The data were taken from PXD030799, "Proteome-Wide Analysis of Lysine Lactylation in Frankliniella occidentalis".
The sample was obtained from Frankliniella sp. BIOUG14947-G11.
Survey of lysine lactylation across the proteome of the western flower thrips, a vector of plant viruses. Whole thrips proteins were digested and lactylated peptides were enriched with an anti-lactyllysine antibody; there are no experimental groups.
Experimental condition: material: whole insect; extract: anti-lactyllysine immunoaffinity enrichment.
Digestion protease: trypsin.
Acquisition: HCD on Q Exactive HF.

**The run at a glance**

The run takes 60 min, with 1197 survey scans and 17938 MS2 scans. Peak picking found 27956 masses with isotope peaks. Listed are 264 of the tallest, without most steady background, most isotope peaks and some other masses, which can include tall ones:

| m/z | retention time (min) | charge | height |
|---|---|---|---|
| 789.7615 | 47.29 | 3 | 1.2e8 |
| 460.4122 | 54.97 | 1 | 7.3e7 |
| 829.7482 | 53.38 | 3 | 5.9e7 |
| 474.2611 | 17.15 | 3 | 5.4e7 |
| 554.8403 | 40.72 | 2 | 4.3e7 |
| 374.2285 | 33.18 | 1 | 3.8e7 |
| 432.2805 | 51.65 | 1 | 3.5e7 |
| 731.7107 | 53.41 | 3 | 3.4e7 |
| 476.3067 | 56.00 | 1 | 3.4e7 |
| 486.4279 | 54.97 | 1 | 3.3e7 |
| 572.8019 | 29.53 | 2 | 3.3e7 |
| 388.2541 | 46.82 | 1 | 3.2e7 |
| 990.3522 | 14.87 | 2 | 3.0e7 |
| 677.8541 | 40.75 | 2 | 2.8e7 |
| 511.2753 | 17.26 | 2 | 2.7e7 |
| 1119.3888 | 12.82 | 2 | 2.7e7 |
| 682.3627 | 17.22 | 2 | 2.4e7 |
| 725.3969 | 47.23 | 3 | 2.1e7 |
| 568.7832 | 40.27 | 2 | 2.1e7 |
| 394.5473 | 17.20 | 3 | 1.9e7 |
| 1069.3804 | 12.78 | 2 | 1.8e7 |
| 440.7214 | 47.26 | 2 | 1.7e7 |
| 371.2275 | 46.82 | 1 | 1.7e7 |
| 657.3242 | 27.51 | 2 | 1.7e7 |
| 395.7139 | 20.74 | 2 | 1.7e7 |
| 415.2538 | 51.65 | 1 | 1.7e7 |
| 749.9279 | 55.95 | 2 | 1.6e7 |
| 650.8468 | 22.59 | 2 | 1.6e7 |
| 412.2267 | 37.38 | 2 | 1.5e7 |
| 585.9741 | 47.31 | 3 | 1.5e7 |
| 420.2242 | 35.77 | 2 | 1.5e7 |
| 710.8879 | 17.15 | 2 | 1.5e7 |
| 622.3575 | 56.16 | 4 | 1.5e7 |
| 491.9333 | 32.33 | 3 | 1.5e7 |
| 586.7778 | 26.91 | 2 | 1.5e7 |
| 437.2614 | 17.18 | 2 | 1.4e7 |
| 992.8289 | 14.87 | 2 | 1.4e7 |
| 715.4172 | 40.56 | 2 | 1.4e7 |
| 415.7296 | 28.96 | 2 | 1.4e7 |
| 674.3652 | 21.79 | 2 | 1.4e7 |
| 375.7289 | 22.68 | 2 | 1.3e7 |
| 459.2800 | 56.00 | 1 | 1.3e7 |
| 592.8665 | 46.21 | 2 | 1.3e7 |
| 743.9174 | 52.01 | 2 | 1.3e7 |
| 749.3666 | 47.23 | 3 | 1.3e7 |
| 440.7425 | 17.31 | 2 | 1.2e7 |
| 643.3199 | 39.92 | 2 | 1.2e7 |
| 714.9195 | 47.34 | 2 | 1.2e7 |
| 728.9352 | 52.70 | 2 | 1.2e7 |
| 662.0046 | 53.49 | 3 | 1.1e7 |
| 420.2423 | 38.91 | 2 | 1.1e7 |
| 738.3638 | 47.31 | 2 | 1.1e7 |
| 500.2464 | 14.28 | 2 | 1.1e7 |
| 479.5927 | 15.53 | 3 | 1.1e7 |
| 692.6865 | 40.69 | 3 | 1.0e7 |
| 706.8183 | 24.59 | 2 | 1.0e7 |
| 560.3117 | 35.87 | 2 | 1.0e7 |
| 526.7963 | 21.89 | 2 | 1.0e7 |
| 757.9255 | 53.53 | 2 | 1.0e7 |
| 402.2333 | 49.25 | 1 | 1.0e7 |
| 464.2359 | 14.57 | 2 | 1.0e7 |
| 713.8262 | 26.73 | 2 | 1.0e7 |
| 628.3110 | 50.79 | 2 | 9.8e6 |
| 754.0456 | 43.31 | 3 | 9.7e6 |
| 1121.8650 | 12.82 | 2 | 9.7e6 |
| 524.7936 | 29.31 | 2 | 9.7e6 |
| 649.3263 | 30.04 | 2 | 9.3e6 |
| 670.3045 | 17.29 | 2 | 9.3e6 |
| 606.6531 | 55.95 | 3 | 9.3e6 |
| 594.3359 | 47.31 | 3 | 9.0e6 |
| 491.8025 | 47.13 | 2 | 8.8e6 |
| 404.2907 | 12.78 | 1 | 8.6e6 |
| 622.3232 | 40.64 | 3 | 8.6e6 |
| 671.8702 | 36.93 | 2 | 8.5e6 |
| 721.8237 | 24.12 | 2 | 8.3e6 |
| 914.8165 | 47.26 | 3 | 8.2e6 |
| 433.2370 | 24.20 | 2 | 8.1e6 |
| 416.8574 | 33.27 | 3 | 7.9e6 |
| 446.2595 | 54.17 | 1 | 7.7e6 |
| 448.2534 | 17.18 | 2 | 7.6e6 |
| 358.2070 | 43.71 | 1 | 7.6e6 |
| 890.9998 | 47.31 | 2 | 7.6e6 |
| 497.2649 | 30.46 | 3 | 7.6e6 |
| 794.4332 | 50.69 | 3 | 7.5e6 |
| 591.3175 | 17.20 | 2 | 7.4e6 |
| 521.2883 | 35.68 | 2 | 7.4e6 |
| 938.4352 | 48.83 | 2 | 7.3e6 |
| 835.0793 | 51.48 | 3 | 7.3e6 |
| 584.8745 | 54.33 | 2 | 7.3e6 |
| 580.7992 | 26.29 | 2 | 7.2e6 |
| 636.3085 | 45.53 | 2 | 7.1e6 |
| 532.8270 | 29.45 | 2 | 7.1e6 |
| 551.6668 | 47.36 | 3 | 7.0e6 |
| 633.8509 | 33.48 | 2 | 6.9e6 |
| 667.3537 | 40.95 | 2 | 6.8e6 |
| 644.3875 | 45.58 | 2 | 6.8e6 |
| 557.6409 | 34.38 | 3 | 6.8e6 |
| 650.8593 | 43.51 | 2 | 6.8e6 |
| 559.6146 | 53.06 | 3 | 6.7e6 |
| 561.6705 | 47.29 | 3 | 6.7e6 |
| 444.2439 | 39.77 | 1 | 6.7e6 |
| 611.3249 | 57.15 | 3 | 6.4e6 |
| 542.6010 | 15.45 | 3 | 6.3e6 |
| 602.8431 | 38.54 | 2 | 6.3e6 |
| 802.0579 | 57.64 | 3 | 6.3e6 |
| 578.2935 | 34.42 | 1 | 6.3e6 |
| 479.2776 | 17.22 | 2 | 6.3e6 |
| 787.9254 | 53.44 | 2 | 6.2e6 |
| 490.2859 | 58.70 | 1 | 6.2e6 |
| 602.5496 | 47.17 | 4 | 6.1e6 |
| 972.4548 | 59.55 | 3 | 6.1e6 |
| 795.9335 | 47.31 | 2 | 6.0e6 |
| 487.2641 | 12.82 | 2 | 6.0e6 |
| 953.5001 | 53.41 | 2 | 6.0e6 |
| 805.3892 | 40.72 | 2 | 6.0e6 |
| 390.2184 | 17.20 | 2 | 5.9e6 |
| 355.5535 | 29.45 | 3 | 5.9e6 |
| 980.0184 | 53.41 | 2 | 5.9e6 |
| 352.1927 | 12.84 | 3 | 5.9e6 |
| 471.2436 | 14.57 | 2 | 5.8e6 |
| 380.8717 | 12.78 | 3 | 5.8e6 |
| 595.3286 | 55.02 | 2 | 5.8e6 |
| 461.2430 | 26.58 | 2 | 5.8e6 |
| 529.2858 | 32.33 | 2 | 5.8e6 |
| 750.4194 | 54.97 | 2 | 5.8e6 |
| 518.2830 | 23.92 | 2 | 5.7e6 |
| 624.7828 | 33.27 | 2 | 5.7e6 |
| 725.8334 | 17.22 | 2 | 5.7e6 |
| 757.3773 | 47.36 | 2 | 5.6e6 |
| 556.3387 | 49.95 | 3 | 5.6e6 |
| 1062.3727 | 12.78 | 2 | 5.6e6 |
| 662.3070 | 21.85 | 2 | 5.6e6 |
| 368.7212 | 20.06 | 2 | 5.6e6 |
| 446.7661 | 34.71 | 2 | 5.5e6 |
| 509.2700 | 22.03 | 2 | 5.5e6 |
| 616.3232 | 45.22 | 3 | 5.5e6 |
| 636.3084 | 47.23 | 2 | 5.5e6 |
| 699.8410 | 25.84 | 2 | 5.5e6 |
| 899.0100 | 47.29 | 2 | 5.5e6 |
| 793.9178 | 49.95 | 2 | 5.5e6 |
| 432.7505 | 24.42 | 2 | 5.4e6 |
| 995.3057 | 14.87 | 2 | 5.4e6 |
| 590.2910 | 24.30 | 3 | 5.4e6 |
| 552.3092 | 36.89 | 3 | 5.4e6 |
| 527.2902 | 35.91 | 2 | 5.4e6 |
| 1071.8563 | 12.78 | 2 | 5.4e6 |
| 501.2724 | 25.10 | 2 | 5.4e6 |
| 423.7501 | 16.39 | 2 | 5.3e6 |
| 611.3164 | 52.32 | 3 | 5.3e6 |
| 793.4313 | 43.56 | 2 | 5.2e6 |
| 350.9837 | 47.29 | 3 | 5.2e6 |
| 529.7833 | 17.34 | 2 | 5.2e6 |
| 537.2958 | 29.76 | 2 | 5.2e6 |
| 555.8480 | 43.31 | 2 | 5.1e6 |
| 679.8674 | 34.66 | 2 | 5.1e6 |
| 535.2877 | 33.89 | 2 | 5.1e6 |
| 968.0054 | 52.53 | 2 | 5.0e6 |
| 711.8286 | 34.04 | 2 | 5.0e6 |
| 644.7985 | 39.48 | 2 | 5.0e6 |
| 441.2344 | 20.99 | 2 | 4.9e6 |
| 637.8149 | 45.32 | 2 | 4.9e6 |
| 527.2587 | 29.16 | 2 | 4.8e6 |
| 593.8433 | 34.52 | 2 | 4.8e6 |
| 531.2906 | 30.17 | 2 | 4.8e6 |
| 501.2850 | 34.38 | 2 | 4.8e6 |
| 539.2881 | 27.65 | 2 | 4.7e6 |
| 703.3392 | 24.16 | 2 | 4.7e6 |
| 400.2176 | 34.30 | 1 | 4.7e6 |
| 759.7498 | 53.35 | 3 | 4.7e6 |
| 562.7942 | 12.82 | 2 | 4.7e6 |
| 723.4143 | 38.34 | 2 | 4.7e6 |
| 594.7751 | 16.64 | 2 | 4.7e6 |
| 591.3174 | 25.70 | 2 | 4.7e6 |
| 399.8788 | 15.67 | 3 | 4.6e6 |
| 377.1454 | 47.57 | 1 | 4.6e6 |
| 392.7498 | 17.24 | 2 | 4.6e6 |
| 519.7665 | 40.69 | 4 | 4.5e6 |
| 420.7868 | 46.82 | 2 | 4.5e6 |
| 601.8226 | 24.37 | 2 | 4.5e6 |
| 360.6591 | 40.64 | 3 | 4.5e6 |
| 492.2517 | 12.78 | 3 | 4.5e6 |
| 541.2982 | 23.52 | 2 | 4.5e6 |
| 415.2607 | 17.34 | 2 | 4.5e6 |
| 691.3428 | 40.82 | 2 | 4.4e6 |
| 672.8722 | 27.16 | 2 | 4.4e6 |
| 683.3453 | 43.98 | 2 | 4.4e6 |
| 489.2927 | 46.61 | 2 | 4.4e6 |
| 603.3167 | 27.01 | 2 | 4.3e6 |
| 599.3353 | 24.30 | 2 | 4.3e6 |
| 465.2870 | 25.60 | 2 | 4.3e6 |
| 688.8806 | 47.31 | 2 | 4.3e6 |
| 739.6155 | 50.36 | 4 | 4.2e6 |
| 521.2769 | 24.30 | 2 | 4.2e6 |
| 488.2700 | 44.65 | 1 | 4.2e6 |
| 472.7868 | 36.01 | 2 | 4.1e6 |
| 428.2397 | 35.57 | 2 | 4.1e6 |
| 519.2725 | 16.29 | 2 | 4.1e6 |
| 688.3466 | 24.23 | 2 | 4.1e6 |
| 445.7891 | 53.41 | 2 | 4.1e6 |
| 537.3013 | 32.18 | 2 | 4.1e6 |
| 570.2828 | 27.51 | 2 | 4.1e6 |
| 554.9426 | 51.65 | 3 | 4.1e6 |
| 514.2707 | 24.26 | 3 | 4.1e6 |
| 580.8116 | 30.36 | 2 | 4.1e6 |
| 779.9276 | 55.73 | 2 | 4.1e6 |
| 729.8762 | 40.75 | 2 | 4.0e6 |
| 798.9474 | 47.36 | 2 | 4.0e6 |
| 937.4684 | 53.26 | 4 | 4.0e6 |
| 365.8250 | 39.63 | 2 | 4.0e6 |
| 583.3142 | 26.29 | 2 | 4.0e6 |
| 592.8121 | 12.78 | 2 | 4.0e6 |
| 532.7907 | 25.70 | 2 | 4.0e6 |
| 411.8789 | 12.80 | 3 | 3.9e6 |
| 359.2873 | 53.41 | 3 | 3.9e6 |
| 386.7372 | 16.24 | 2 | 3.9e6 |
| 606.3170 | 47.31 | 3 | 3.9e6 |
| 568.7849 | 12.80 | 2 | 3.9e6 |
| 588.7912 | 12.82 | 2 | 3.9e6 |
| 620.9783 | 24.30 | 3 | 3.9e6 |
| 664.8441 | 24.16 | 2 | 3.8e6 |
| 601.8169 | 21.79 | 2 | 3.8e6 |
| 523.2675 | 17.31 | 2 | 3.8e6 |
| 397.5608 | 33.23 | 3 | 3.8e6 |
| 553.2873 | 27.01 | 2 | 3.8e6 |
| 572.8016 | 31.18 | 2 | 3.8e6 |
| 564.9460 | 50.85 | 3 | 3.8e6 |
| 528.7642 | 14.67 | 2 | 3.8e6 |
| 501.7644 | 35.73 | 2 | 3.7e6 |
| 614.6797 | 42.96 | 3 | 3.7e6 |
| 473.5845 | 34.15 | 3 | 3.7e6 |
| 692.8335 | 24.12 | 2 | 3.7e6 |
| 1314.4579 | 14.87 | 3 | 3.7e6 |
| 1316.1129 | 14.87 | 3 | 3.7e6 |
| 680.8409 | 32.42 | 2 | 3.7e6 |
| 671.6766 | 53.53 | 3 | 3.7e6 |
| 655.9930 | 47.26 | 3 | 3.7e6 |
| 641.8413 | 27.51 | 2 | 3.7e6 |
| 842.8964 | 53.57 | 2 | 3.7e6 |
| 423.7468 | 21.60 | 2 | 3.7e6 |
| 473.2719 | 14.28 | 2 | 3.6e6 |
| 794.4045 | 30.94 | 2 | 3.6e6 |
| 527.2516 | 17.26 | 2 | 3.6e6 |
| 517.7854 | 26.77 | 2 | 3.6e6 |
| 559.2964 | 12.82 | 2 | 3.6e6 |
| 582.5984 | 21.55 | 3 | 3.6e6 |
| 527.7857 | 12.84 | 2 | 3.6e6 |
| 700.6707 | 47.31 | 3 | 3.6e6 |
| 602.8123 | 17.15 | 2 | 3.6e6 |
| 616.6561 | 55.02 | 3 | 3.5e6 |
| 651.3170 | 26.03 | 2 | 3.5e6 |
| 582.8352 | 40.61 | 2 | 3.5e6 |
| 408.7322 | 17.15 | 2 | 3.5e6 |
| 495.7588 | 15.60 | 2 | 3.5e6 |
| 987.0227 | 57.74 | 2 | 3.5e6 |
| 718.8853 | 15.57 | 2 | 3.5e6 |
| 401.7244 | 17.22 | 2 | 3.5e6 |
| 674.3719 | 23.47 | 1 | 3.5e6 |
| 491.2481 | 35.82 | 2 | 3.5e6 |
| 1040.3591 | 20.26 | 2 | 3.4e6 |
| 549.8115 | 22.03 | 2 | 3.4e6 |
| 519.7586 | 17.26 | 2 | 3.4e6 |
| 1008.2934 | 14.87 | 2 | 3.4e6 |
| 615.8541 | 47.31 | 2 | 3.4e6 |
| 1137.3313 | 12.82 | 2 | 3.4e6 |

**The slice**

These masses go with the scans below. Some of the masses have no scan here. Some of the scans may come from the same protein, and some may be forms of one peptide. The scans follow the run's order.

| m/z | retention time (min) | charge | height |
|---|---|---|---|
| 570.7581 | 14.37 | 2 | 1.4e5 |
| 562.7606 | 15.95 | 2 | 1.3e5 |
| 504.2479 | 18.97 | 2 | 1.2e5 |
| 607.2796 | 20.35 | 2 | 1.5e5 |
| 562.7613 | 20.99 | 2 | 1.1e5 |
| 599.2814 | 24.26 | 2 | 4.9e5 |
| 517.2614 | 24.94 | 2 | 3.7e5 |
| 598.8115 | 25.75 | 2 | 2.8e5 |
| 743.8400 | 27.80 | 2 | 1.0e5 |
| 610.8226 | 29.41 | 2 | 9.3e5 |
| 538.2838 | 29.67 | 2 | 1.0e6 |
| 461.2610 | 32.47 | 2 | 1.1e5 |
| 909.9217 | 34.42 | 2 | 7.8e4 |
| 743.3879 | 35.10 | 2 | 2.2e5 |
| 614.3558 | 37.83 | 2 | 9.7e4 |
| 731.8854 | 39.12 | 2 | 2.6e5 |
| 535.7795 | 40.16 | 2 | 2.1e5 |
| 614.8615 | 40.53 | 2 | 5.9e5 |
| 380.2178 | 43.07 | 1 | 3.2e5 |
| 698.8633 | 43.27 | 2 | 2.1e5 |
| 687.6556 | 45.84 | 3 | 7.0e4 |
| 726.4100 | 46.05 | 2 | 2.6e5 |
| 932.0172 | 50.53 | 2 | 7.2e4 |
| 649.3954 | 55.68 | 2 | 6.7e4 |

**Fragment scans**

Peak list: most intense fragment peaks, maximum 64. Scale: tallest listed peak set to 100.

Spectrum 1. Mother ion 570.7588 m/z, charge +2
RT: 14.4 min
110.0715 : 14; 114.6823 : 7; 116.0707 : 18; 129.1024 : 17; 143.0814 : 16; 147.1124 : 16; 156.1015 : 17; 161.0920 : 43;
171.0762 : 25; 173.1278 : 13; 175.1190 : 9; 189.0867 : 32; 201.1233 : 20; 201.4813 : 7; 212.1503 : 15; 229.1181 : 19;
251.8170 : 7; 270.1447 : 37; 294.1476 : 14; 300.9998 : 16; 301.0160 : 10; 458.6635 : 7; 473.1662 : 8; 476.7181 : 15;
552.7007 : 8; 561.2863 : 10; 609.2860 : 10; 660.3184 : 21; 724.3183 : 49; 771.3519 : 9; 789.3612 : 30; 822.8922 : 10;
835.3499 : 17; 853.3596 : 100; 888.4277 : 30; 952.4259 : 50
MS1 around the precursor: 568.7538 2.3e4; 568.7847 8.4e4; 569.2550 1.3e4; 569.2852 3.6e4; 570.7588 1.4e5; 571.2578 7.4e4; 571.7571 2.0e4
Match: STVEDDK[Lactyl]M[Oxidation]K (0.85); else none of these (0.15)
Fragment annotation: y1-H2O 129.1024, y1 147.1124, a2 161.0920, b2-H2O 171.0762, int. TV-CO 173.1278, b2 189.0867, int. TV 201.1233, int. VE 229.1181, b3-H2O 270.1447, y2 294.1476, y7++ 476.7181, y4 609.2860, y5-CH4SO 660.3184, y5 724.3183, y6-CH4SO 789.3612, y6-H2O 835.3499, y6 853.3596, y7-CH4SO 888.4277, y7 952.4259

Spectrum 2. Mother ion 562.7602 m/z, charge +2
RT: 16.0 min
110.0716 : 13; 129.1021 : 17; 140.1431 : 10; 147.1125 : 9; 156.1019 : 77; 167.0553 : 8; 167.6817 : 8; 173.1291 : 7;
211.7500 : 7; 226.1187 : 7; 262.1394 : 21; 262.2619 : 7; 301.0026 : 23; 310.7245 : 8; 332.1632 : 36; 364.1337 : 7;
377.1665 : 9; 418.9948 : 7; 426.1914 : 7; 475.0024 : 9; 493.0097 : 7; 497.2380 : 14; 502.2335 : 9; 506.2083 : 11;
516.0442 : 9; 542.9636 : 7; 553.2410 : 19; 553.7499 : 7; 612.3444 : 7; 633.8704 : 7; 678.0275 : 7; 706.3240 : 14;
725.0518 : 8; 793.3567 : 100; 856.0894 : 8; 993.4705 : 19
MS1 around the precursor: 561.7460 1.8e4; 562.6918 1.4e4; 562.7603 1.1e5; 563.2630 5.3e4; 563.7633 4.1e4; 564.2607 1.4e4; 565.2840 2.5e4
Match: MK[Lactyl]STVEDDK (0.90)
Fragment annotation: y1-H2O 129.1021, y1 147.1125, y2 262.1394, b2 332.1632, y3 377.1665, y8++ 497.2380, b4-H2O 502.2335, y4 506.2083, precursor-H2O++ 553.7499, y6 706.3240, y7 793.3567, y8 993.4705

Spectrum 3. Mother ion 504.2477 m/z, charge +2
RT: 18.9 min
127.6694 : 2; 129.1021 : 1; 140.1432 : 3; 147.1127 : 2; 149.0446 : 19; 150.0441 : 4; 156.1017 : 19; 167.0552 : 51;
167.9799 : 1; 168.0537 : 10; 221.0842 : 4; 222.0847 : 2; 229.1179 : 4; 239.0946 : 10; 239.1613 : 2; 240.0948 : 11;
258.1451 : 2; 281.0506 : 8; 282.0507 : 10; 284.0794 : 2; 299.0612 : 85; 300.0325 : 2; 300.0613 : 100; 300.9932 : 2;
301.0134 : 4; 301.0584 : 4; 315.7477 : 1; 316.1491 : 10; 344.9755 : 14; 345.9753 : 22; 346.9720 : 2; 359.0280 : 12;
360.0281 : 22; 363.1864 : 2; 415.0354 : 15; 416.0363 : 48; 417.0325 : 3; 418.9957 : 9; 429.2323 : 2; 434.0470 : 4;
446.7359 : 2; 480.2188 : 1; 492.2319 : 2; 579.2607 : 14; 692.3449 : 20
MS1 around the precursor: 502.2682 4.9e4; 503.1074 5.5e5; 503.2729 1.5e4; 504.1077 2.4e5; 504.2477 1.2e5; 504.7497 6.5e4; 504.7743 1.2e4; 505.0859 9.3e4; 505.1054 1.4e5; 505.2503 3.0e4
Match: DK[Lactyl]ISESEK (0.40); else none of these (0.60)
Fragment annotation: y1-H2O 129.1021, y1 147.1127, y2-H2O 258.1451, b2 316.1491, y3 363.1864, b3 429.2323, y7++ 446.7359, y4 492.2319, y5 579.2607, y6 692.3449

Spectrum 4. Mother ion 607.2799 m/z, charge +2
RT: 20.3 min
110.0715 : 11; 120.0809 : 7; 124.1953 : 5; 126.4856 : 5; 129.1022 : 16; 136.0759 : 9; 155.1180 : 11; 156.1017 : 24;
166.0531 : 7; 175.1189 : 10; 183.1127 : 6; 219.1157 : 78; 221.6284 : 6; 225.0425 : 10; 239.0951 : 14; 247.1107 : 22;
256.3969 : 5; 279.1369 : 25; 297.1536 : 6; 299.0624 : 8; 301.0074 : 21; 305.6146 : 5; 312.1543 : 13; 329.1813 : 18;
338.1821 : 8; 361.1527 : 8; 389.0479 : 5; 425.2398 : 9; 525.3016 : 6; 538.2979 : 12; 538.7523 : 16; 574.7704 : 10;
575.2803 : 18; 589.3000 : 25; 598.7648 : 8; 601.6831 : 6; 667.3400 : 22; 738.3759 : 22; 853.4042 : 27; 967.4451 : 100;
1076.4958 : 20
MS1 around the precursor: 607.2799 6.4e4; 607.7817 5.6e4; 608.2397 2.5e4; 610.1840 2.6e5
Match: M[Oxidation]VNDAEK[Lactyl]YR (0.90)
Fragment annotation: imm. Y 136.0759, y1 175.1189, b2-CH4SO 183.1127, a2 219.1157, b2 247.1107, b3-CH4SO 297.1536, y2 338.1821, b3 361.1527, y3 538.2979, precursor-CH4SO++ 575.2803, precursor-NH3++ 598.7648, y4 667.3400, y5 738.3759, y6 853.4042, y7 967.4451

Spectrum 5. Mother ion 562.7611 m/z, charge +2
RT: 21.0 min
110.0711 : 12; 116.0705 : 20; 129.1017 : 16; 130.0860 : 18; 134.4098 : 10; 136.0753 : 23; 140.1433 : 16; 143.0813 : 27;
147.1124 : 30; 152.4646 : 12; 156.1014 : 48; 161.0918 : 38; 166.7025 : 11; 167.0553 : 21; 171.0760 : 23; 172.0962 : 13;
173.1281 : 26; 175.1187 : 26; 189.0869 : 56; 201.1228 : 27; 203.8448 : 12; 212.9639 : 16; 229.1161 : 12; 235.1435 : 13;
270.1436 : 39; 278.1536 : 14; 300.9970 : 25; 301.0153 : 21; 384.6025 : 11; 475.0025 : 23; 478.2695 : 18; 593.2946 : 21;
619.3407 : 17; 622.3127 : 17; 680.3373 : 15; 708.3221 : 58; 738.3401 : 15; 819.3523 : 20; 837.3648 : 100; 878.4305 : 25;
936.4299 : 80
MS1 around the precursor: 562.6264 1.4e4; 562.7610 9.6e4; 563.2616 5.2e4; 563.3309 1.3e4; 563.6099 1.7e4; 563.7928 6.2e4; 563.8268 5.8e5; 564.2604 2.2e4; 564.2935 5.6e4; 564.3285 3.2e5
Against scan 1, the neutral mass is about 16.00 Da lighter. The peaks in common include scan 1's b2 and y1. Shifted by that mass: scan 1's y2 to 278.1536, y4 to 593.2946, y5 to 708.3221, y6 to 837.3648, y7 to 936.4299.
Match: STVEDDK[Lactyl]MK (0.90)
Fragment annotation: y1-H2O 129.1017, y1-NH3 130.0860, y1 147.1124, a2 161.0918, b2-H2O 171.0760, int. TV-CO 173.1281, b2 189.0869, int. TV 201.1228, int. VE 229.1161, b3-H2O 270.1436, y2 278.1536, y3 478.2695, y4 593.2946, y5 708.3221, y6-H2O 819.3523, y6 837.3648, y7 936.4299

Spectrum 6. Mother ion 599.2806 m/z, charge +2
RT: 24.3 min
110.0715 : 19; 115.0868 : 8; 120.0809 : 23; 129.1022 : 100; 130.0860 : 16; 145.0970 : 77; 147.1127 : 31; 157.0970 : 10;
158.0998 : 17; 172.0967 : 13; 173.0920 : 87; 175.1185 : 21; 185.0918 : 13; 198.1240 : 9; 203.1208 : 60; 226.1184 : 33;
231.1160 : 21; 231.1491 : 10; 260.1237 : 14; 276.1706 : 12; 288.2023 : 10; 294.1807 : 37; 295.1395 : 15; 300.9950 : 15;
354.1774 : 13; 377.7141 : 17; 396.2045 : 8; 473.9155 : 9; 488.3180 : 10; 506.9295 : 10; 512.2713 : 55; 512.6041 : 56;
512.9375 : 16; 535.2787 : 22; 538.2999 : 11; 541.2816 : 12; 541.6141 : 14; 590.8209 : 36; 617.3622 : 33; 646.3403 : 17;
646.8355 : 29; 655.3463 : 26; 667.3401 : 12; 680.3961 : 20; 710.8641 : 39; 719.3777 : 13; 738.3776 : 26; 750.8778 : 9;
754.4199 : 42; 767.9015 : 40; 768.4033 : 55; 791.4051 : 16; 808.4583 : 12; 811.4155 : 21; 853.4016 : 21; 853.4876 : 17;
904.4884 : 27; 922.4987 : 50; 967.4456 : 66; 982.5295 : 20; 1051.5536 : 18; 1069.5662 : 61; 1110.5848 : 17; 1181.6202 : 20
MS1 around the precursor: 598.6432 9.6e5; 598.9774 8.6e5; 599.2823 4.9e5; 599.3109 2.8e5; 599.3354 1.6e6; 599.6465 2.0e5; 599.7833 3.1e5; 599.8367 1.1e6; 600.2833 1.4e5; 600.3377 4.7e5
Match: MVNDAEK[Lactyl]YR (0.40); else none of these (0.60)
Fragment annotation: y1 175.1185, a2 203.1208, b2 231.1160, y3 538.2999, y4 667.3401, y5 738.3776, y6 853.4016, y7 967.4456

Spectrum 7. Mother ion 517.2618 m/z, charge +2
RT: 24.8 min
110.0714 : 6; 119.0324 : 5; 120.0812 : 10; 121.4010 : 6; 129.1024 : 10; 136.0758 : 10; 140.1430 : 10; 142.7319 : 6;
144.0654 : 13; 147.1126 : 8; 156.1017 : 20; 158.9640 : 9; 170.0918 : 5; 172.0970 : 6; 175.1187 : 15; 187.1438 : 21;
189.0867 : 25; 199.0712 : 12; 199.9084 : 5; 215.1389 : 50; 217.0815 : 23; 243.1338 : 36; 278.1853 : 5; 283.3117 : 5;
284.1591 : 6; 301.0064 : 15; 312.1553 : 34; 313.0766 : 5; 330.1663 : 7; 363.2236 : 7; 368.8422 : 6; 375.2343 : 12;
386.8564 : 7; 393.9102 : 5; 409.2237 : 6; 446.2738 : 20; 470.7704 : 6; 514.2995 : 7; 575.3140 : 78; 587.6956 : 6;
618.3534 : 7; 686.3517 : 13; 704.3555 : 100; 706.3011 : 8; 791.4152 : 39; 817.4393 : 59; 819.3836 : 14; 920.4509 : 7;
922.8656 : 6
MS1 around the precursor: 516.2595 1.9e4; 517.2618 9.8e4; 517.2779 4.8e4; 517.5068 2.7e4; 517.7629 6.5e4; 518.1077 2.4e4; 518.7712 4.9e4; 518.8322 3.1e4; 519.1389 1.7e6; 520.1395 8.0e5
Match: DTLEEAK[Lactyl]R (0.90)
Fragment annotation: y1 175.1187, int. TL-CO 187.1438, a2 189.0867, b2-H2O 199.0712, int. TL 215.1389, b2 217.0815, int. LE 243.1338, b3-H2O 312.1553, b3 330.1663, y2 375.2343, y6++ 409.2237, y3 446.2738, y4 575.3140, y5-H2O 686.3517, y5 704.3555, y6 817.4393

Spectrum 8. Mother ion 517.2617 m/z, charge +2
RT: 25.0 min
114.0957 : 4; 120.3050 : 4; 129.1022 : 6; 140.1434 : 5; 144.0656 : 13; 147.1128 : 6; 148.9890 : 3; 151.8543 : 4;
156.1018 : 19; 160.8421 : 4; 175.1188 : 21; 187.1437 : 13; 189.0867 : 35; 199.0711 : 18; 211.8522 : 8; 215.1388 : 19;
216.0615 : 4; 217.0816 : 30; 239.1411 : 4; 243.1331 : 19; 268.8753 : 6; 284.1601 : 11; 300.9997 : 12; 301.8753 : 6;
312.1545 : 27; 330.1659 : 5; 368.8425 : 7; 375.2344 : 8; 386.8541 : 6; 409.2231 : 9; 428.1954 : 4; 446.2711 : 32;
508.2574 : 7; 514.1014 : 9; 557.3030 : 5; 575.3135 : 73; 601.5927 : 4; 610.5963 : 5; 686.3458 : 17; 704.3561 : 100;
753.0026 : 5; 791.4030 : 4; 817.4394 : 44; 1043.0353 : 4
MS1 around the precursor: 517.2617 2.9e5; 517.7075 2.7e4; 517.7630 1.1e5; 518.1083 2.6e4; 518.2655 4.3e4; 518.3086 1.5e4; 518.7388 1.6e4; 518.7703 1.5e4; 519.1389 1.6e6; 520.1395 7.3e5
Same precursor as scan 7 and at about the same time. Recurring here: scan 7's b3, y1, y2, y3, y4, y5, y6 and y6++.
Match: DTLEEAK[Lactyl]R (0.90)
Fragment annotation: y1 175.1188, int. TL-CO 187.1437, a2 189.0867, b2-H2O 199.0711, int. TL 215.1388, b2 217.0816, int. LE 243.1331, b3-H2O 312.1545, b3 330.1659, y2 375.2344, y6++ 409.2231, y3 446.2711, precursor-H2O++ 508.2574, y4-H2O 557.3030, y4 575.3135, y5-H2O 686.3458, y5 704.3561, y6 817.4394

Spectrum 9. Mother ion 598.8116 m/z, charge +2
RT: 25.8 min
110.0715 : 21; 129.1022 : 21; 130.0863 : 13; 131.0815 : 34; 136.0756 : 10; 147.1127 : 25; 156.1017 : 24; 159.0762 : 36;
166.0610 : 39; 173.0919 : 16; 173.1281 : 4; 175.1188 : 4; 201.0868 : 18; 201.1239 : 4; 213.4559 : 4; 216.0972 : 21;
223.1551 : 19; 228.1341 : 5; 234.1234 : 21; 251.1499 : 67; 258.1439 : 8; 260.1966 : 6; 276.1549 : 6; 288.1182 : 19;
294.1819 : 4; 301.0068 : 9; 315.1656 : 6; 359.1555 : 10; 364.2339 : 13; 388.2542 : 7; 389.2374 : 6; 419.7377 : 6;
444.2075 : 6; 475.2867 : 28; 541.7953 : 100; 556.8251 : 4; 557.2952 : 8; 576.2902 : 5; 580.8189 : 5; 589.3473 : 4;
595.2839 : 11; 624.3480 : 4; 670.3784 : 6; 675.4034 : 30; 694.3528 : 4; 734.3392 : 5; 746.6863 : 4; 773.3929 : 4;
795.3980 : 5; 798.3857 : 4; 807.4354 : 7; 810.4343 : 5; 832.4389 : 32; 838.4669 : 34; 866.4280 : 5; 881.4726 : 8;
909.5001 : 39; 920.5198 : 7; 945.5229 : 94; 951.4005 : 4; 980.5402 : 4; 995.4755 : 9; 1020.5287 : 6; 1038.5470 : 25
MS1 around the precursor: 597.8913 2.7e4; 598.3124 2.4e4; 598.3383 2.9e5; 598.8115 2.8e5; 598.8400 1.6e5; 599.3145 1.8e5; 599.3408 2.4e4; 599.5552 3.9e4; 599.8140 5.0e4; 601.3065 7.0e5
Match: SAEAYK[Lactyl]SGAIK (0.90)
Fragment annotation: y1-H2O 129.1022, y1-NH3 130.0863, a2 131.0815, imm. Y 136.0756, y1 147.1127, b2 159.0762, int. SGA 216.0972, y2 260.1966, b3 288.1182, b4 359.1555, y4 388.2542, y7++ 419.7377, y5 475.2867, y6 675.4034, y7 838.4669, y8 909.5001, y9-H2O 1020.5287, y9 1038.5470

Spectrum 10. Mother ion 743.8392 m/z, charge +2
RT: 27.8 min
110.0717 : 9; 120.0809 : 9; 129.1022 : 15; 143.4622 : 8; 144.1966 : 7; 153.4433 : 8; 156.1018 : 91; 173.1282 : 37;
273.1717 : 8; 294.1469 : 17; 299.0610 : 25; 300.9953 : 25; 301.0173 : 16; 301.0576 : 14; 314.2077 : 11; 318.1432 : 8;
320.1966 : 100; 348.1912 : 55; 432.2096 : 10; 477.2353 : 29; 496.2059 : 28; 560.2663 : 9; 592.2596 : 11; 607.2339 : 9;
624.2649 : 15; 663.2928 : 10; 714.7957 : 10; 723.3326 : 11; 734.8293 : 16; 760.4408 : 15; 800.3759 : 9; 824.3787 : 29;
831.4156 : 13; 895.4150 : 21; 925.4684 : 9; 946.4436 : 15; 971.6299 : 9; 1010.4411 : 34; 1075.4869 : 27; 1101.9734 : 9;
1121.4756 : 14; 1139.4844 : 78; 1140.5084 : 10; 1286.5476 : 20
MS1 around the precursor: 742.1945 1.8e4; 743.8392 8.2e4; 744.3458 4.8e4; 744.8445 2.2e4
Match: K[Lactyl]FEDATVQSDM[Oxidation]K (0.90)
Fragment annotation: imm. F 120.0809, y1-H2O 129.1022, a1 173.1282, y2 294.1469, a2 320.1966, b2 348.1912, b7++ 432.2096, b3 477.2353, y4 496.2059, y5-CH4SO 560.2663, b4 592.2596, y5-NH3 607.2339, y5 624.2649, b5 663.2928, y6 723.3326, precursor-H2O++ 734.8293, y7 824.3787, y8-CH4SO 831.4156, y8 895.4150, y9-CH4SO 946.4436, y9 1010.4411, y10-CH4SO 1075.4869, y10-H2O 1121.4756, y10 1139.4844, y11 1286.5476

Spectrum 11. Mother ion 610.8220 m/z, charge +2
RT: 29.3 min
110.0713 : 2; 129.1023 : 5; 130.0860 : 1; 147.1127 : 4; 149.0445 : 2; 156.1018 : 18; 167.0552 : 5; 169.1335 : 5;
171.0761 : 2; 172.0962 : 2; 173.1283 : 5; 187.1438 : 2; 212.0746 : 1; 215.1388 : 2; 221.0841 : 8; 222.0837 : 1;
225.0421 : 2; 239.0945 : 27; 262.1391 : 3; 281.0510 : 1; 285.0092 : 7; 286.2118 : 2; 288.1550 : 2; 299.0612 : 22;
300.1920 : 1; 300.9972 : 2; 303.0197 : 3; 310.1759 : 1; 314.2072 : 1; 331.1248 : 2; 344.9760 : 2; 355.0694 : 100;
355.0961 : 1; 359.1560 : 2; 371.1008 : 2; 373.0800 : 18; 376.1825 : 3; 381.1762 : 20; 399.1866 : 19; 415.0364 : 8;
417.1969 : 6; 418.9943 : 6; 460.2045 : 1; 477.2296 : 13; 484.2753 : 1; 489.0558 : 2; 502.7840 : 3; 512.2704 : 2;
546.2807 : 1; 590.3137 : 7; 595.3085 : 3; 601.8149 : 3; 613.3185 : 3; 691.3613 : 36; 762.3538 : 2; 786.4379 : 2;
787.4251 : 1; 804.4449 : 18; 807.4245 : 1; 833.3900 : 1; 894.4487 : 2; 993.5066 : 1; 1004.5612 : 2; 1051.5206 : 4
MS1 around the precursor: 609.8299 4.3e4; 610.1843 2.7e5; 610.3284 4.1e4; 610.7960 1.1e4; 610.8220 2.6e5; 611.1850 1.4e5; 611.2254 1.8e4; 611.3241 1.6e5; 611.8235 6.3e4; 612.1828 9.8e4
Match: ESK[Lactyl]ITITNDK (0.90)
Fragment annotation: y1-H2O 129.1023, y1-NH3 130.0860, y1 147.1127, y2 262.1391, int. TND 331.1248, y3-NH3 359.1560, y3 376.1825, b3-H2O 399.1866, b3 417.1969, y4-NH3 460.2045, y4 477.2296, y8++ 502.7840, b4-H2O 512.2704, y5 590.3137, precursor-H2O++ 601.8149, b5-H2O 613.3185, y6 691.3613, y7-H2O 786.4379, y7-NH3 787.4251, y7 804.4449, y8 1004.5612

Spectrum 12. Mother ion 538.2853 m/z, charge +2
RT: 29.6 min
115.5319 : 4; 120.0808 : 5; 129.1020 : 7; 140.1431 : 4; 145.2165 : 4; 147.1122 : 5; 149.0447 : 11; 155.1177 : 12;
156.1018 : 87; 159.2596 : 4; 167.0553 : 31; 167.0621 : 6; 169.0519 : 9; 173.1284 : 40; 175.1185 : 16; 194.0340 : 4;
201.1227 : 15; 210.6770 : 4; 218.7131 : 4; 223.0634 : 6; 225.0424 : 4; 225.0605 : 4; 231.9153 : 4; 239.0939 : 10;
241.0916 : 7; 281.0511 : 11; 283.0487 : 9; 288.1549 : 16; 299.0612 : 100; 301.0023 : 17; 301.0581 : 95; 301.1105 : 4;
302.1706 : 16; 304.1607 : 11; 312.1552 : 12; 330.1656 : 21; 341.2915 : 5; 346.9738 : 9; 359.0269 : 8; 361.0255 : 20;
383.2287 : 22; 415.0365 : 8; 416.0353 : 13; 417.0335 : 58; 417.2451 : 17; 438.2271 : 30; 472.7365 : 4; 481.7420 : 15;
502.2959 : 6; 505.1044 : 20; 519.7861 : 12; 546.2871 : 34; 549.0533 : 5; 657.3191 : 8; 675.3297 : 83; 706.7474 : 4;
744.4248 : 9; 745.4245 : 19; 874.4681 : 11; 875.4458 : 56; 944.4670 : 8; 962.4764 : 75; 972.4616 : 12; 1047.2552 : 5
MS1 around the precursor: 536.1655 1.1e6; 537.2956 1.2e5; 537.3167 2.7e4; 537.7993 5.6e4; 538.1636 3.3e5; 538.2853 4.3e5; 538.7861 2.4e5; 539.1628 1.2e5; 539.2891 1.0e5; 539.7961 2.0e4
Match: LSK[Lactyl]EEIER (0.90)
Fragment annotation: a2 173.1284, y1 175.1185, b2 201.1227, y2 304.1607, b5++ 330.1656, b3-H2O 383.2287, y3 417.2451, y6++ 438.2271, y7-H2O++ 472.7365, y7++ 481.7420, y4 546.2871, y5-H2O 657.3191, y5 675.3297, y6 875.4458, y7-H2O 944.4670, y7 962.4764

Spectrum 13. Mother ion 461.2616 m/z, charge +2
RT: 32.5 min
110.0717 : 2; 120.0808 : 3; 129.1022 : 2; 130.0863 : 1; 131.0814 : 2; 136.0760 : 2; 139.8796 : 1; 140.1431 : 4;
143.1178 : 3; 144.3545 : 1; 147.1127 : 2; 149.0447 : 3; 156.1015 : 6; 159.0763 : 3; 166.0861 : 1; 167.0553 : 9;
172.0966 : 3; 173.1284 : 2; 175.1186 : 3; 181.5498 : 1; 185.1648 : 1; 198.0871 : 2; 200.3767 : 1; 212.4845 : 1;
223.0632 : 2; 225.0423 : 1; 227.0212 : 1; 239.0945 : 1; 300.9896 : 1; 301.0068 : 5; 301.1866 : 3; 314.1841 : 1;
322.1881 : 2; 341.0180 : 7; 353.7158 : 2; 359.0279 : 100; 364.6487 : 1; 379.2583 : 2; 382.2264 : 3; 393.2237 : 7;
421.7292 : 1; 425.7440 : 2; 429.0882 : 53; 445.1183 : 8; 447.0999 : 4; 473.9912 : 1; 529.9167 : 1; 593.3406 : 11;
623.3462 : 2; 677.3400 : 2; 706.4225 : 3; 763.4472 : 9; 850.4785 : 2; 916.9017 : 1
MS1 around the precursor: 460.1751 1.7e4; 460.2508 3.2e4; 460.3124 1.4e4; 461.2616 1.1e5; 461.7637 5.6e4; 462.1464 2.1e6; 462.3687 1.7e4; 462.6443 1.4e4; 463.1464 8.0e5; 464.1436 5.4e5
Match: ASGLK[Lactyl]AFR (0.90)
Fragment annotation: imm. F 120.0808, a2 131.0814, b2 159.0763, y1 175.1186, b3-H2O 198.0871, y2 322.1881, y5++ 353.7158, y6++ 382.2264, y3 393.2237, y7++ 425.7440, y4 593.3406, y5 706.4225, y6 763.4472, y7 850.4785

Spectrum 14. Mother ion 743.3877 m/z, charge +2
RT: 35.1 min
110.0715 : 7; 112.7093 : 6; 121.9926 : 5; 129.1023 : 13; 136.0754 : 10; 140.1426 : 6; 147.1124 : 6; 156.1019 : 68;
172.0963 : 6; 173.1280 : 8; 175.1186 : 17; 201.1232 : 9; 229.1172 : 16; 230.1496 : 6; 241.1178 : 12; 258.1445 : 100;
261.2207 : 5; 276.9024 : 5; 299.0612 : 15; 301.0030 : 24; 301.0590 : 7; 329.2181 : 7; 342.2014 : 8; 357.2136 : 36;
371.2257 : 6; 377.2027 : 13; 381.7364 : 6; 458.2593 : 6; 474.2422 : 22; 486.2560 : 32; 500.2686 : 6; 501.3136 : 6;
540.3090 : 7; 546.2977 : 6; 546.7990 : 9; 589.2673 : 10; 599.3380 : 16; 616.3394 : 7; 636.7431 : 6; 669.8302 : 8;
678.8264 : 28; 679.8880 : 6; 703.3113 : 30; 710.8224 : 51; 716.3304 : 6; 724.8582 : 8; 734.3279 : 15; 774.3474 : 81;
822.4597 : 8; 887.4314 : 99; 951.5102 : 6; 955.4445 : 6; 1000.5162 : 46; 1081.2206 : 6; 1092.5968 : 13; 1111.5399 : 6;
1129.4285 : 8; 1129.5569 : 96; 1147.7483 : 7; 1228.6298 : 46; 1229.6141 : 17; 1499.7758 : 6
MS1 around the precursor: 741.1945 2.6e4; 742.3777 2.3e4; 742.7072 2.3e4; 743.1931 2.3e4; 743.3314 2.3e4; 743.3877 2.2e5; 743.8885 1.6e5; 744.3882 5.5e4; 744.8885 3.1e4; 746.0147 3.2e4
Match: GK[Lactyl]VEIIANDQGNR (0.90)
Fragment annotation: y1 175.1186, int. VE-CO 201.1232, int. VE 229.1172, a2 230.1496, b2-NH3 241.1178, b2 258.1445, a3 329.2181, int. VEI 342.2014, b3 357.2136, a4 458.2593, y4 474.2422, b4 486.2560, y5 589.2673, b5 599.3380, y6 703.3113, y7 774.3474, y8 887.4314, y9 1000.5162, y10-H2O 1111.5399, y10 1129.5569, y11 1228.6298

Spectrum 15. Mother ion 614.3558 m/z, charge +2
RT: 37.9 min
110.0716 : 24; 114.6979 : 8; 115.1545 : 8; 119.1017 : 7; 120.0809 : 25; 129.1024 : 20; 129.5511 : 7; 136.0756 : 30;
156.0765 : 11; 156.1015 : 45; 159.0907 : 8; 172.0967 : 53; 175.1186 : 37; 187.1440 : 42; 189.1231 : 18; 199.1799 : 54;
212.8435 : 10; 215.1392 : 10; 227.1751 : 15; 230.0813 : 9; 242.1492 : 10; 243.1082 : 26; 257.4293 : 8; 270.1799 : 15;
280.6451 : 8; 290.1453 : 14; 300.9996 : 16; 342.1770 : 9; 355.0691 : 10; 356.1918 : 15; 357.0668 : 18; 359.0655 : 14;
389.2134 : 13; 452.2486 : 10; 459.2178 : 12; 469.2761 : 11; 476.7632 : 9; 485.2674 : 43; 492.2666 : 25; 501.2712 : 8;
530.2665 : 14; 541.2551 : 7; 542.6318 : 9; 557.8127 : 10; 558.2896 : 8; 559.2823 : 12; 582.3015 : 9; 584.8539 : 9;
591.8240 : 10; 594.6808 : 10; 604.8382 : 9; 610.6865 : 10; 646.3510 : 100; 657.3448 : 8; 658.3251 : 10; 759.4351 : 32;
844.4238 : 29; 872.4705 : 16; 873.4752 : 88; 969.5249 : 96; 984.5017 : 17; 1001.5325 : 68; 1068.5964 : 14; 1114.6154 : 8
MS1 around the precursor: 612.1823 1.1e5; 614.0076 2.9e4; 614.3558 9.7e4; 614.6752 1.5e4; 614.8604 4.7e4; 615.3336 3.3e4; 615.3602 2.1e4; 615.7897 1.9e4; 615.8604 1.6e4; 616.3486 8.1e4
Match: ILQNLGK[Lactyl]VDR (0.85); else none of these (0.15)
Fragment annotation: y1 175.1186, a2 199.1799, b2 227.1751, y2 290.1453, int. LQN 356.1918, y3 389.2134, b4-NH3 452.2486, b4 469.2761, int. NLGK[Lactyl] 485.2674, y8-H2O++ 492.2666, y8++ 501.2712, y9++ 557.8127, y5 646.3510, y6 759.4351, y7 873.4752, y8-NH3 984.5017, y8 1001.5325, y9 1114.6154

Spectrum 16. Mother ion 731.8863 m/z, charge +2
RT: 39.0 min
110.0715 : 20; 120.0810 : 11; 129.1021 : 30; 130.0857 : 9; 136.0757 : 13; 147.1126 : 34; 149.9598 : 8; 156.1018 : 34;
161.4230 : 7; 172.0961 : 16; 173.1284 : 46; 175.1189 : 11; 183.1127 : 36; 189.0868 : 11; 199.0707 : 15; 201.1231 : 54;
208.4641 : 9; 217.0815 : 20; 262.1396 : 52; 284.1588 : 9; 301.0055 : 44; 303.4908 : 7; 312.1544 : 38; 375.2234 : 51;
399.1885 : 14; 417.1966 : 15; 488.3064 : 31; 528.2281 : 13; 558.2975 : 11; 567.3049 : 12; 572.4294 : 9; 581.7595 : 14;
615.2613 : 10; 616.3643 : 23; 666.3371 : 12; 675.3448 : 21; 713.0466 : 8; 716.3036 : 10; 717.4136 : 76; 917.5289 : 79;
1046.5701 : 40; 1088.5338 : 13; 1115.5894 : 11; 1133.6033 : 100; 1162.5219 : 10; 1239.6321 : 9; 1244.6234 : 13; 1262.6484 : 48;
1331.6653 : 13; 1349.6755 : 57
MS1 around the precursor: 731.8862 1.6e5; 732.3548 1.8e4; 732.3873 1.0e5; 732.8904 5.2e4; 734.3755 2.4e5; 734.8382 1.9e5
Match: ISESEK[Lactyl]TQILDK (0.90)
Fragment annotation: y1-H2O 129.1021, y1-NH3 130.0857, y1 147.1126, a2 173.1284, b2-H2O 183.1127, int. SE-CO 189.0868, int. SE-H2O 199.0707, b2 201.1231, int. SE 217.0815, y2 262.1396, b3-H2O 312.1544, y3 375.2234, b4-H2O 399.1885, b4 417.1966, y4 488.3064, b5-H2O 528.2281, y9-H2O++ 558.2975, y9++ 567.3049, y5 616.3643, y11-H2O++ 666.3371, y11++ 675.3448, y6 717.4136, y7 917.5289, y8 1046.5701, y9-H2O 1115.5894, y9 1133.6033, y10 1262.6484, y11-H2O 1331.6653, y11 1349.6755

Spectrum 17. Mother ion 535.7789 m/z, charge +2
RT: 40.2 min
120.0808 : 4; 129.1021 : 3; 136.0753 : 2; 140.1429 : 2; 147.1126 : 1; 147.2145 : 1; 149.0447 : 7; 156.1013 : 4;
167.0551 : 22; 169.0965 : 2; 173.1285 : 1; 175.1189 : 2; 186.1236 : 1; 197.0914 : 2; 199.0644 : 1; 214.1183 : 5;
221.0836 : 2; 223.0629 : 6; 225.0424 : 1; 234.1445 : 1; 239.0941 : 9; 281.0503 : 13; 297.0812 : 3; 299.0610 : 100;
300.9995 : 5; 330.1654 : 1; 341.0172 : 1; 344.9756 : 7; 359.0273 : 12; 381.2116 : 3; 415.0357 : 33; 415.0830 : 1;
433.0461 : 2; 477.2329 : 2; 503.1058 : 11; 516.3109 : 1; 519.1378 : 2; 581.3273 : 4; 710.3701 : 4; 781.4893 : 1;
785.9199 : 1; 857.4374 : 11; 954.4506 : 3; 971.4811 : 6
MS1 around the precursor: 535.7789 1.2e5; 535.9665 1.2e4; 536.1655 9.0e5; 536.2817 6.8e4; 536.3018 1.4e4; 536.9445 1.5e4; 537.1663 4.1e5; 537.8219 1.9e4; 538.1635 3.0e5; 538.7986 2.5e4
Match: VNFEK[Lactyl]FSK (0.90)
Fragment annotation: imm. F 120.0808, y1-H2O 129.1021, y1 147.1126, a2 186.1236, b2-NH3 197.0914, b2 214.1183, y2 234.1445, y3 381.2116, y4 581.3273, y5 710.3701, y6 857.4374, y7-NH3 954.4506, y7 971.4811

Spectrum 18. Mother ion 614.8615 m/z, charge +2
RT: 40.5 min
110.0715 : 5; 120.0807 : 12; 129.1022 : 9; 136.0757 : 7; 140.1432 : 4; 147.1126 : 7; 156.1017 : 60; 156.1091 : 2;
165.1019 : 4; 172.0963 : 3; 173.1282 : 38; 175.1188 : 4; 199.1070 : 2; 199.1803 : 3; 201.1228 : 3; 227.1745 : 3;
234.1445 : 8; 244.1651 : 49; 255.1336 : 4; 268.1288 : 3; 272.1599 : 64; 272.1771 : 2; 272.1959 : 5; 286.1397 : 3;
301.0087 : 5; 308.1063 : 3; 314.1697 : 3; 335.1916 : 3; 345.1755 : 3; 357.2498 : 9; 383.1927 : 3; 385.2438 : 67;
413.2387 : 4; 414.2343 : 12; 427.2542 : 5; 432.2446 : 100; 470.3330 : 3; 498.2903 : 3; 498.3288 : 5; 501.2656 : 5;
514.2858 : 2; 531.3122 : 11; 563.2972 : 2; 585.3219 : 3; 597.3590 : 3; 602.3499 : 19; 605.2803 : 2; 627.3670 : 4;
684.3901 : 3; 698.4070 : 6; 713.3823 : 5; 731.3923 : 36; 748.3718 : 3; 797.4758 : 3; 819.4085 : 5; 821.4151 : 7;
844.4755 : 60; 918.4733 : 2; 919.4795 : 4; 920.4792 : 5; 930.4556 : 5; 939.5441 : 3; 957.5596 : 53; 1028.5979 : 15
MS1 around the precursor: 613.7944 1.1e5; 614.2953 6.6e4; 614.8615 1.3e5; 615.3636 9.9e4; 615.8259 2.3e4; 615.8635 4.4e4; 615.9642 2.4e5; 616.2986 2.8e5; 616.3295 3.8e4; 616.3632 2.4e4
Match: K[Lactyl]AILEAVPTSK (0.90)
Fragment annotation: y1-H2O 129.1022, y1 147.1126, a1 173.1282, int. PT 199.1070, int. IL-CO 199.1803, int. IL 227.1745, y2 234.1445, a2 244.1651, b2-NH3 255.1336, int. PTS-H2O 268.1288, b2 272.1599, int. PTS 286.1397, int. LEA 314.1697, y3 335.1916, a3 357.2498, b3 385.2438, int. LEAV 413.2387, y4-H2O 414.2343, int. AILE 427.2542, y4 432.2446, a4 470.3330, b9++ 498.2903, b4 498.3288, y5-NH3 514.2858, y5 531.3122, y6-NH3 585.3219, y6 602.3499, b5 627.3670, b6 698.4070, y7-H2O 713.3823, y7 731.3923, b7 797.4758, y8 844.4755, y9-H2O 939.5441, y9 957.5596, y10 1028.5979

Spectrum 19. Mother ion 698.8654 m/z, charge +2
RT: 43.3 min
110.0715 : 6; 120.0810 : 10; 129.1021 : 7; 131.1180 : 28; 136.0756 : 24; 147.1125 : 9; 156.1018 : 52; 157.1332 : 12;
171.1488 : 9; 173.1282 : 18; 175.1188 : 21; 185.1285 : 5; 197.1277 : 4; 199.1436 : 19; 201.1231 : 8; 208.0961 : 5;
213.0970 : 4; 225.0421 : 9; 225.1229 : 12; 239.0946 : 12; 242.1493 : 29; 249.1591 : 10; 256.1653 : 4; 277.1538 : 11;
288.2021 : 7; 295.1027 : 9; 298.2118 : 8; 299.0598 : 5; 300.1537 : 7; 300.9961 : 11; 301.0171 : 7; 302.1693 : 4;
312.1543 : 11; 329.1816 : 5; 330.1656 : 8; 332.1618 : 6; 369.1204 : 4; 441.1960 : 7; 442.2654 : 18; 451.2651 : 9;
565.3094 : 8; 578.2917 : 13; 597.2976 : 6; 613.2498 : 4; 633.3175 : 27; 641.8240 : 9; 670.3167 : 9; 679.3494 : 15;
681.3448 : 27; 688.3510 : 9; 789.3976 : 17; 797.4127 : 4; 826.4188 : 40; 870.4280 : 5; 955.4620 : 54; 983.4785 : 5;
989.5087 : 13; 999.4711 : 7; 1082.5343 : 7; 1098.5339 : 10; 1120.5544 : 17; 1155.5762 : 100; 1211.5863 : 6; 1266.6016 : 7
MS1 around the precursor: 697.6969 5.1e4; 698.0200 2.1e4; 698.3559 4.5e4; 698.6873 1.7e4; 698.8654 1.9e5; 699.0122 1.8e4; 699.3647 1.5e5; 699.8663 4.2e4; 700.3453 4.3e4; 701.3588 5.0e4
Match: LQK[Lactyl]EFNNYIR (0.90)
Fragment annotation: imm. F 120.0810, imm. Y 136.0756, y1 175.1188, b2-NH3 225.1229, b2 242.1493, int. YI-CO 249.1591, int. YI 277.1538, y2 288.2021, int. K[Lactyl]E-CO 302.1693, int. K[Lactyl]E-H2O 312.1543, int. QK[Lactyl] 329.1816, int. K[Lactyl]E 330.1656, b3 442.2654, y3 451.2651, y4 565.3094, y8++ 578.2917, y9-H2O++ 633.3175, y5 679.3494, y6 826.4188, y7 955.4620, y8 1155.5762, y9-NH3 1266.6016

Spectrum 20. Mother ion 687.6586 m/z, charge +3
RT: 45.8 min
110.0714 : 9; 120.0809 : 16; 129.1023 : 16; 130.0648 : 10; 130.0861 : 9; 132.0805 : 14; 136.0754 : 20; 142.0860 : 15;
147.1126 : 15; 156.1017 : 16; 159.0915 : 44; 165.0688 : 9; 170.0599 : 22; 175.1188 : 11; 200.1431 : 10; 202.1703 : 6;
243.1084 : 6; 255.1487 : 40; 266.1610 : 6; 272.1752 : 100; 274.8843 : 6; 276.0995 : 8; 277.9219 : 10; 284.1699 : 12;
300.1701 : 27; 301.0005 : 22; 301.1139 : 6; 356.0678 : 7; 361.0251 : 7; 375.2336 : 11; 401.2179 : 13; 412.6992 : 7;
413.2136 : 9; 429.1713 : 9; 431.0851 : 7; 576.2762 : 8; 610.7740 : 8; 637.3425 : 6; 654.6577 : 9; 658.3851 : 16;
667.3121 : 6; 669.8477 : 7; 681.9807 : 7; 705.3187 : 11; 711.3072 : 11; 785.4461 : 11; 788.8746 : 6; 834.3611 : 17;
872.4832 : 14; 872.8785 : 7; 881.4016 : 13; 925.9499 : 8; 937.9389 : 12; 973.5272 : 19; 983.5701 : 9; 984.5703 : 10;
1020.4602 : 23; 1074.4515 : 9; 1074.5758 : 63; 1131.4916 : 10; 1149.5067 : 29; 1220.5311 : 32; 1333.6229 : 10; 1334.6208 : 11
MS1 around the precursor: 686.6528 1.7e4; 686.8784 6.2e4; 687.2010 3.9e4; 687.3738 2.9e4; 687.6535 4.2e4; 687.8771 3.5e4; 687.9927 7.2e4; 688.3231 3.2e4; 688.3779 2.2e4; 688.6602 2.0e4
Match: WLDANQLAEK[Carboxymethyl]EEYEHK (0.75); else none of these (0.25)
Fragment annotation: imm. H 110.0714, y1-H2O 129.1023, y1-NH3 130.0861, imm. Y 136.0754, y1 147.1126, imm. W 159.0915, int. NQ 243.1084, y2-H2O 266.1610, a2 272.1752, y2 284.1699, b2 300.1701, int. DAN 301.1139, y3 413.2136, int. DANQ 429.1713, y4 576.2762, y9++ 610.7740, y10++ 667.3121, precursor-NH3+++ 681.9807, y5 705.3187, b6-NH3 711.3072, y6 834.3611, y14-NH3++ 872.8785, y14++ 881.4016, y15++ 937.9389, y7 1020.4602, y8-H2O 1131.4916, y8 1149.5067, y9 1220.5311, y10 1333.6229, y10 M+1 1334.6208

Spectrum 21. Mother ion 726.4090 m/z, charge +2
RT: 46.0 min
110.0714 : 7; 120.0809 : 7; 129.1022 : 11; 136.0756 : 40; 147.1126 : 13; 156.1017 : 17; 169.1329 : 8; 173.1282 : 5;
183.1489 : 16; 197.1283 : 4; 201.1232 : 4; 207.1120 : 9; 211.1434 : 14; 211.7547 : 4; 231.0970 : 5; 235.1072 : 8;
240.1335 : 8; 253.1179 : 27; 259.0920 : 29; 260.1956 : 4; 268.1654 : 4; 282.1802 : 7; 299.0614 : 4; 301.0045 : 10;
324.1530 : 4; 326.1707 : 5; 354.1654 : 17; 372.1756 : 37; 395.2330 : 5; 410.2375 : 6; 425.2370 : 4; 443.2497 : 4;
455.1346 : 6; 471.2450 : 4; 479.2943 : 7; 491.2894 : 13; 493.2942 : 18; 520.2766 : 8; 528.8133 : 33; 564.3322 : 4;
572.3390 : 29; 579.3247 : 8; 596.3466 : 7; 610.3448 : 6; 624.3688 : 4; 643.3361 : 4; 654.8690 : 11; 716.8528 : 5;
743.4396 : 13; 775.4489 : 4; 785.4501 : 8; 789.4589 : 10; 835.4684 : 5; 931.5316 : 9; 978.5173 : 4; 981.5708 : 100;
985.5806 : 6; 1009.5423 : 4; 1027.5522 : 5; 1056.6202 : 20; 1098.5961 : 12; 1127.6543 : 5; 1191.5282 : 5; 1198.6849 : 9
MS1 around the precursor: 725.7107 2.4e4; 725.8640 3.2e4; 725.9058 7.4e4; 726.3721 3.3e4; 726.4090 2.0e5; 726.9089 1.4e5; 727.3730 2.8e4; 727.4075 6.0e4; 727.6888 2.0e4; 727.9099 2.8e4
Match: EELVPVNVPQK[Lactyl]K (0.85); else none of these (0.15)
Fragment annotation: y1-H2O 129.1022, y1 147.1126, a2 231.0970, b2 259.0920, b3-H2O 354.1654, b3 372.1756, int. VPVN 410.2375, a4 443.2497, b4 471.2450, y8++ 491.2894, y4 572.3390, y6 785.4501, y8 981.5708

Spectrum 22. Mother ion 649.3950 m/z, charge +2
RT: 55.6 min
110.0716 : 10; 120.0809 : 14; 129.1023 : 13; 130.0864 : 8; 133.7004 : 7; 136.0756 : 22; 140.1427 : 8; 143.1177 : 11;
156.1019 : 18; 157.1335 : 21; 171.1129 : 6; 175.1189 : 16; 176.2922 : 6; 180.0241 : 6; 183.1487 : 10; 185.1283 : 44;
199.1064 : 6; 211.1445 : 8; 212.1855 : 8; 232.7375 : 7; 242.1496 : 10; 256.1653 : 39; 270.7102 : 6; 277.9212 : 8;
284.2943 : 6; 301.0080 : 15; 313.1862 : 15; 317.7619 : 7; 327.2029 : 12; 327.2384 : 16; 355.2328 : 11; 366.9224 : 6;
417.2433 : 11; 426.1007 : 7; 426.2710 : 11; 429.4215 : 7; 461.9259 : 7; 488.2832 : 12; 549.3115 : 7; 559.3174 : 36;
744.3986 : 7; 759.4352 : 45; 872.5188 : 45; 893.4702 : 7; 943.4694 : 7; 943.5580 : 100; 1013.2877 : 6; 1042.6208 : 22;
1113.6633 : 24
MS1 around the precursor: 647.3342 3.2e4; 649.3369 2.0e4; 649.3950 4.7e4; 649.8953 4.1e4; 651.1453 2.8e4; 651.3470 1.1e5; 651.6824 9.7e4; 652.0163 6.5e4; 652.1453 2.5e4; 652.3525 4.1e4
Match: LAAVAIK[Lactyl]AALER (0.90)
Fragment annotation: int. AV-CO 143.1177, a2 157.1335, int. AV 171.1129, y1 175.1189, b2 185.1283, int. AAV 242.1496, b3 256.1653, int. AAVA 313.1862, a4 327.2384, b4 355.2328, y3 417.2433, b5 426.2710, y4 488.2832, y5 559.3174, y6 759.4352, y7 872.5188, y8 943.5580, y9 1042.6208, y10 1113.6633

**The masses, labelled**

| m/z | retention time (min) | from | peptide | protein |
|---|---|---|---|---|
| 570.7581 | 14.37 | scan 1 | STVEDDK[Lactyl]M[Oxidation]K | Heat shock 70 kDa protein cognate 4 (A0A6J1T8A0) |
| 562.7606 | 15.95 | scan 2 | MK[Lactyl]STVEDDK | Heat shock 70 kDa protein cognate 4 (A0A6J1T8A0) |
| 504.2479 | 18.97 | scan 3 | DK[Lactyl]ISESEK (only a guess) | Heat shock 70 kDa protein cognate 4 (A0A6J1T8A0), if the peptide is right |
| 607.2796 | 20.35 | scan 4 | M[Oxidation]VNDAEK[Lactyl]YR | Heat shock 70 kDa protein cognate 4 (A0A6J1T8A0) |
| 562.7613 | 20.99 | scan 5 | STVEDDK[Lactyl]MK | Heat shock 70 kDa protein cognate 4 (A0A6J1T8A0) |
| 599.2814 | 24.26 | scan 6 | MVNDAEK[Lactyl]YR (only a guess) | Heat shock 70 kDa protein cognate 4 (A0A6J1T8A0), if the peptide is right |
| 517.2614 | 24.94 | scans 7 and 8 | DTLEEAK[Lactyl]R | Myc box-dependent-interacting protein 1 isoform X1 (A0A9C6X1S3) |
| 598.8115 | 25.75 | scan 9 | SAEAYK[Lactyl]SGAIK | acetyl-CoA C-acetyltransferase (A0A6J1SVT5) |
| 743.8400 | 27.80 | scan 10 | K[Lactyl]FEDATVQSDM[Oxidation]K | Heat shock 70 kDa protein cognate 4 (A0A6J1T8A0) |
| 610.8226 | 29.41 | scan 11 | ESK[Lactyl]ITITNDK | Heat shock 70 kDa protein cognate 4 (A0A6J1T8A0) |
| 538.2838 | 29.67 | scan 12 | LSK[Lactyl]EEIER | Heat shock 70 kDa protein cognate 4 (A0A6J1T8A0) |
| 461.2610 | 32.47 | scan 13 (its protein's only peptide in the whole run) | ASGLK[Lactyl]AFR | Ubiquitin-conjugating enzyme E2-18 kDa (A0A6J1SVA2) (rests on one peptide) |
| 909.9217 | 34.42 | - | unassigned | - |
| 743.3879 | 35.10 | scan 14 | GK[Lactyl]VEIIANDQGNR | Heat shock 70 kDa protein cognate 4 (A0A6J1T8A0) |
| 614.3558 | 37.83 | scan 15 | ILQNLGK[Lactyl]VDR | Myc box-dependent-interacting protein 1 isoform X1 (A0A9C6X1S3) |
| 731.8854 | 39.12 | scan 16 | ISESEK[Lactyl]TQILDK | Heat shock 70 kDa protein cognate 4 (A0A6J1T8A0) |
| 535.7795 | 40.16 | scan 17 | VNFEK[Lactyl]FSK | acetyl-CoA C-acetyltransferase (A0A6J1SVT5) |
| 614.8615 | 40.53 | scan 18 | K[Lactyl]AILEAVPTSK | Adenylate kinase isoenzyme 1 isoform X1 (A0A6J1RVJ5) |
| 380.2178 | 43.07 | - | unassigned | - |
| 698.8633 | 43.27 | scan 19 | LQK[Lactyl]EFNNYIR | Myc box-dependent-interacting protein 1 isoform X1 (A0A9C6X1S3) |
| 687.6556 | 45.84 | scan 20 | WLDANQLAEK[Carboxymethyl]EEYEHK (uncertain) | Heat shock 70 kDa protein cognate 4 (A0A6J1T8A0), if the peptide is right |
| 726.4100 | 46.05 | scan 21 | EELVPVNVPQK[Lactyl]K | acetyl-CoA C-acetyltransferase (A0A6J1SVT5) |
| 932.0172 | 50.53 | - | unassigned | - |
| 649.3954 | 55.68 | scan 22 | LAAVAIK[Lactyl]AALER | acetyl-CoA C-acetyltransferase (A0A6J1SVT5) |

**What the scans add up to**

- Scans 1, 2, 4, 5, 10, 11, 12, 14 and 16: 8 peptides of Heat shock 70 kDa protein cognate 4 (LOC113213145, A0A6J1T8A0, Frankliniella occidentalis). These scans cover residues 23-35, 76-87, 497-506, 509-525, 548-558 and 561-572 of its 652 residues. Scans 3, 6 and 20 may belong here too.
- Scans 7, 8, 15 and 19: 3 peptides of Myc box-dependent-interacting protein 1 isoform X1 (LOC113208848, A0A9C6X1S3, Frankliniella occidentalis). These scans cover residues 42-51, 74-83 and 194-201 of its 483 residues.
- Scans 9, 17, 21 and 22: 4 peptides of acetyl-CoA C-acetyltransferase (LOC113211280, A0A6J1SVT5, Frankliniella occidentalis). These scans cover residues 58-69, 213-235 and 251-258 of its 513 residues.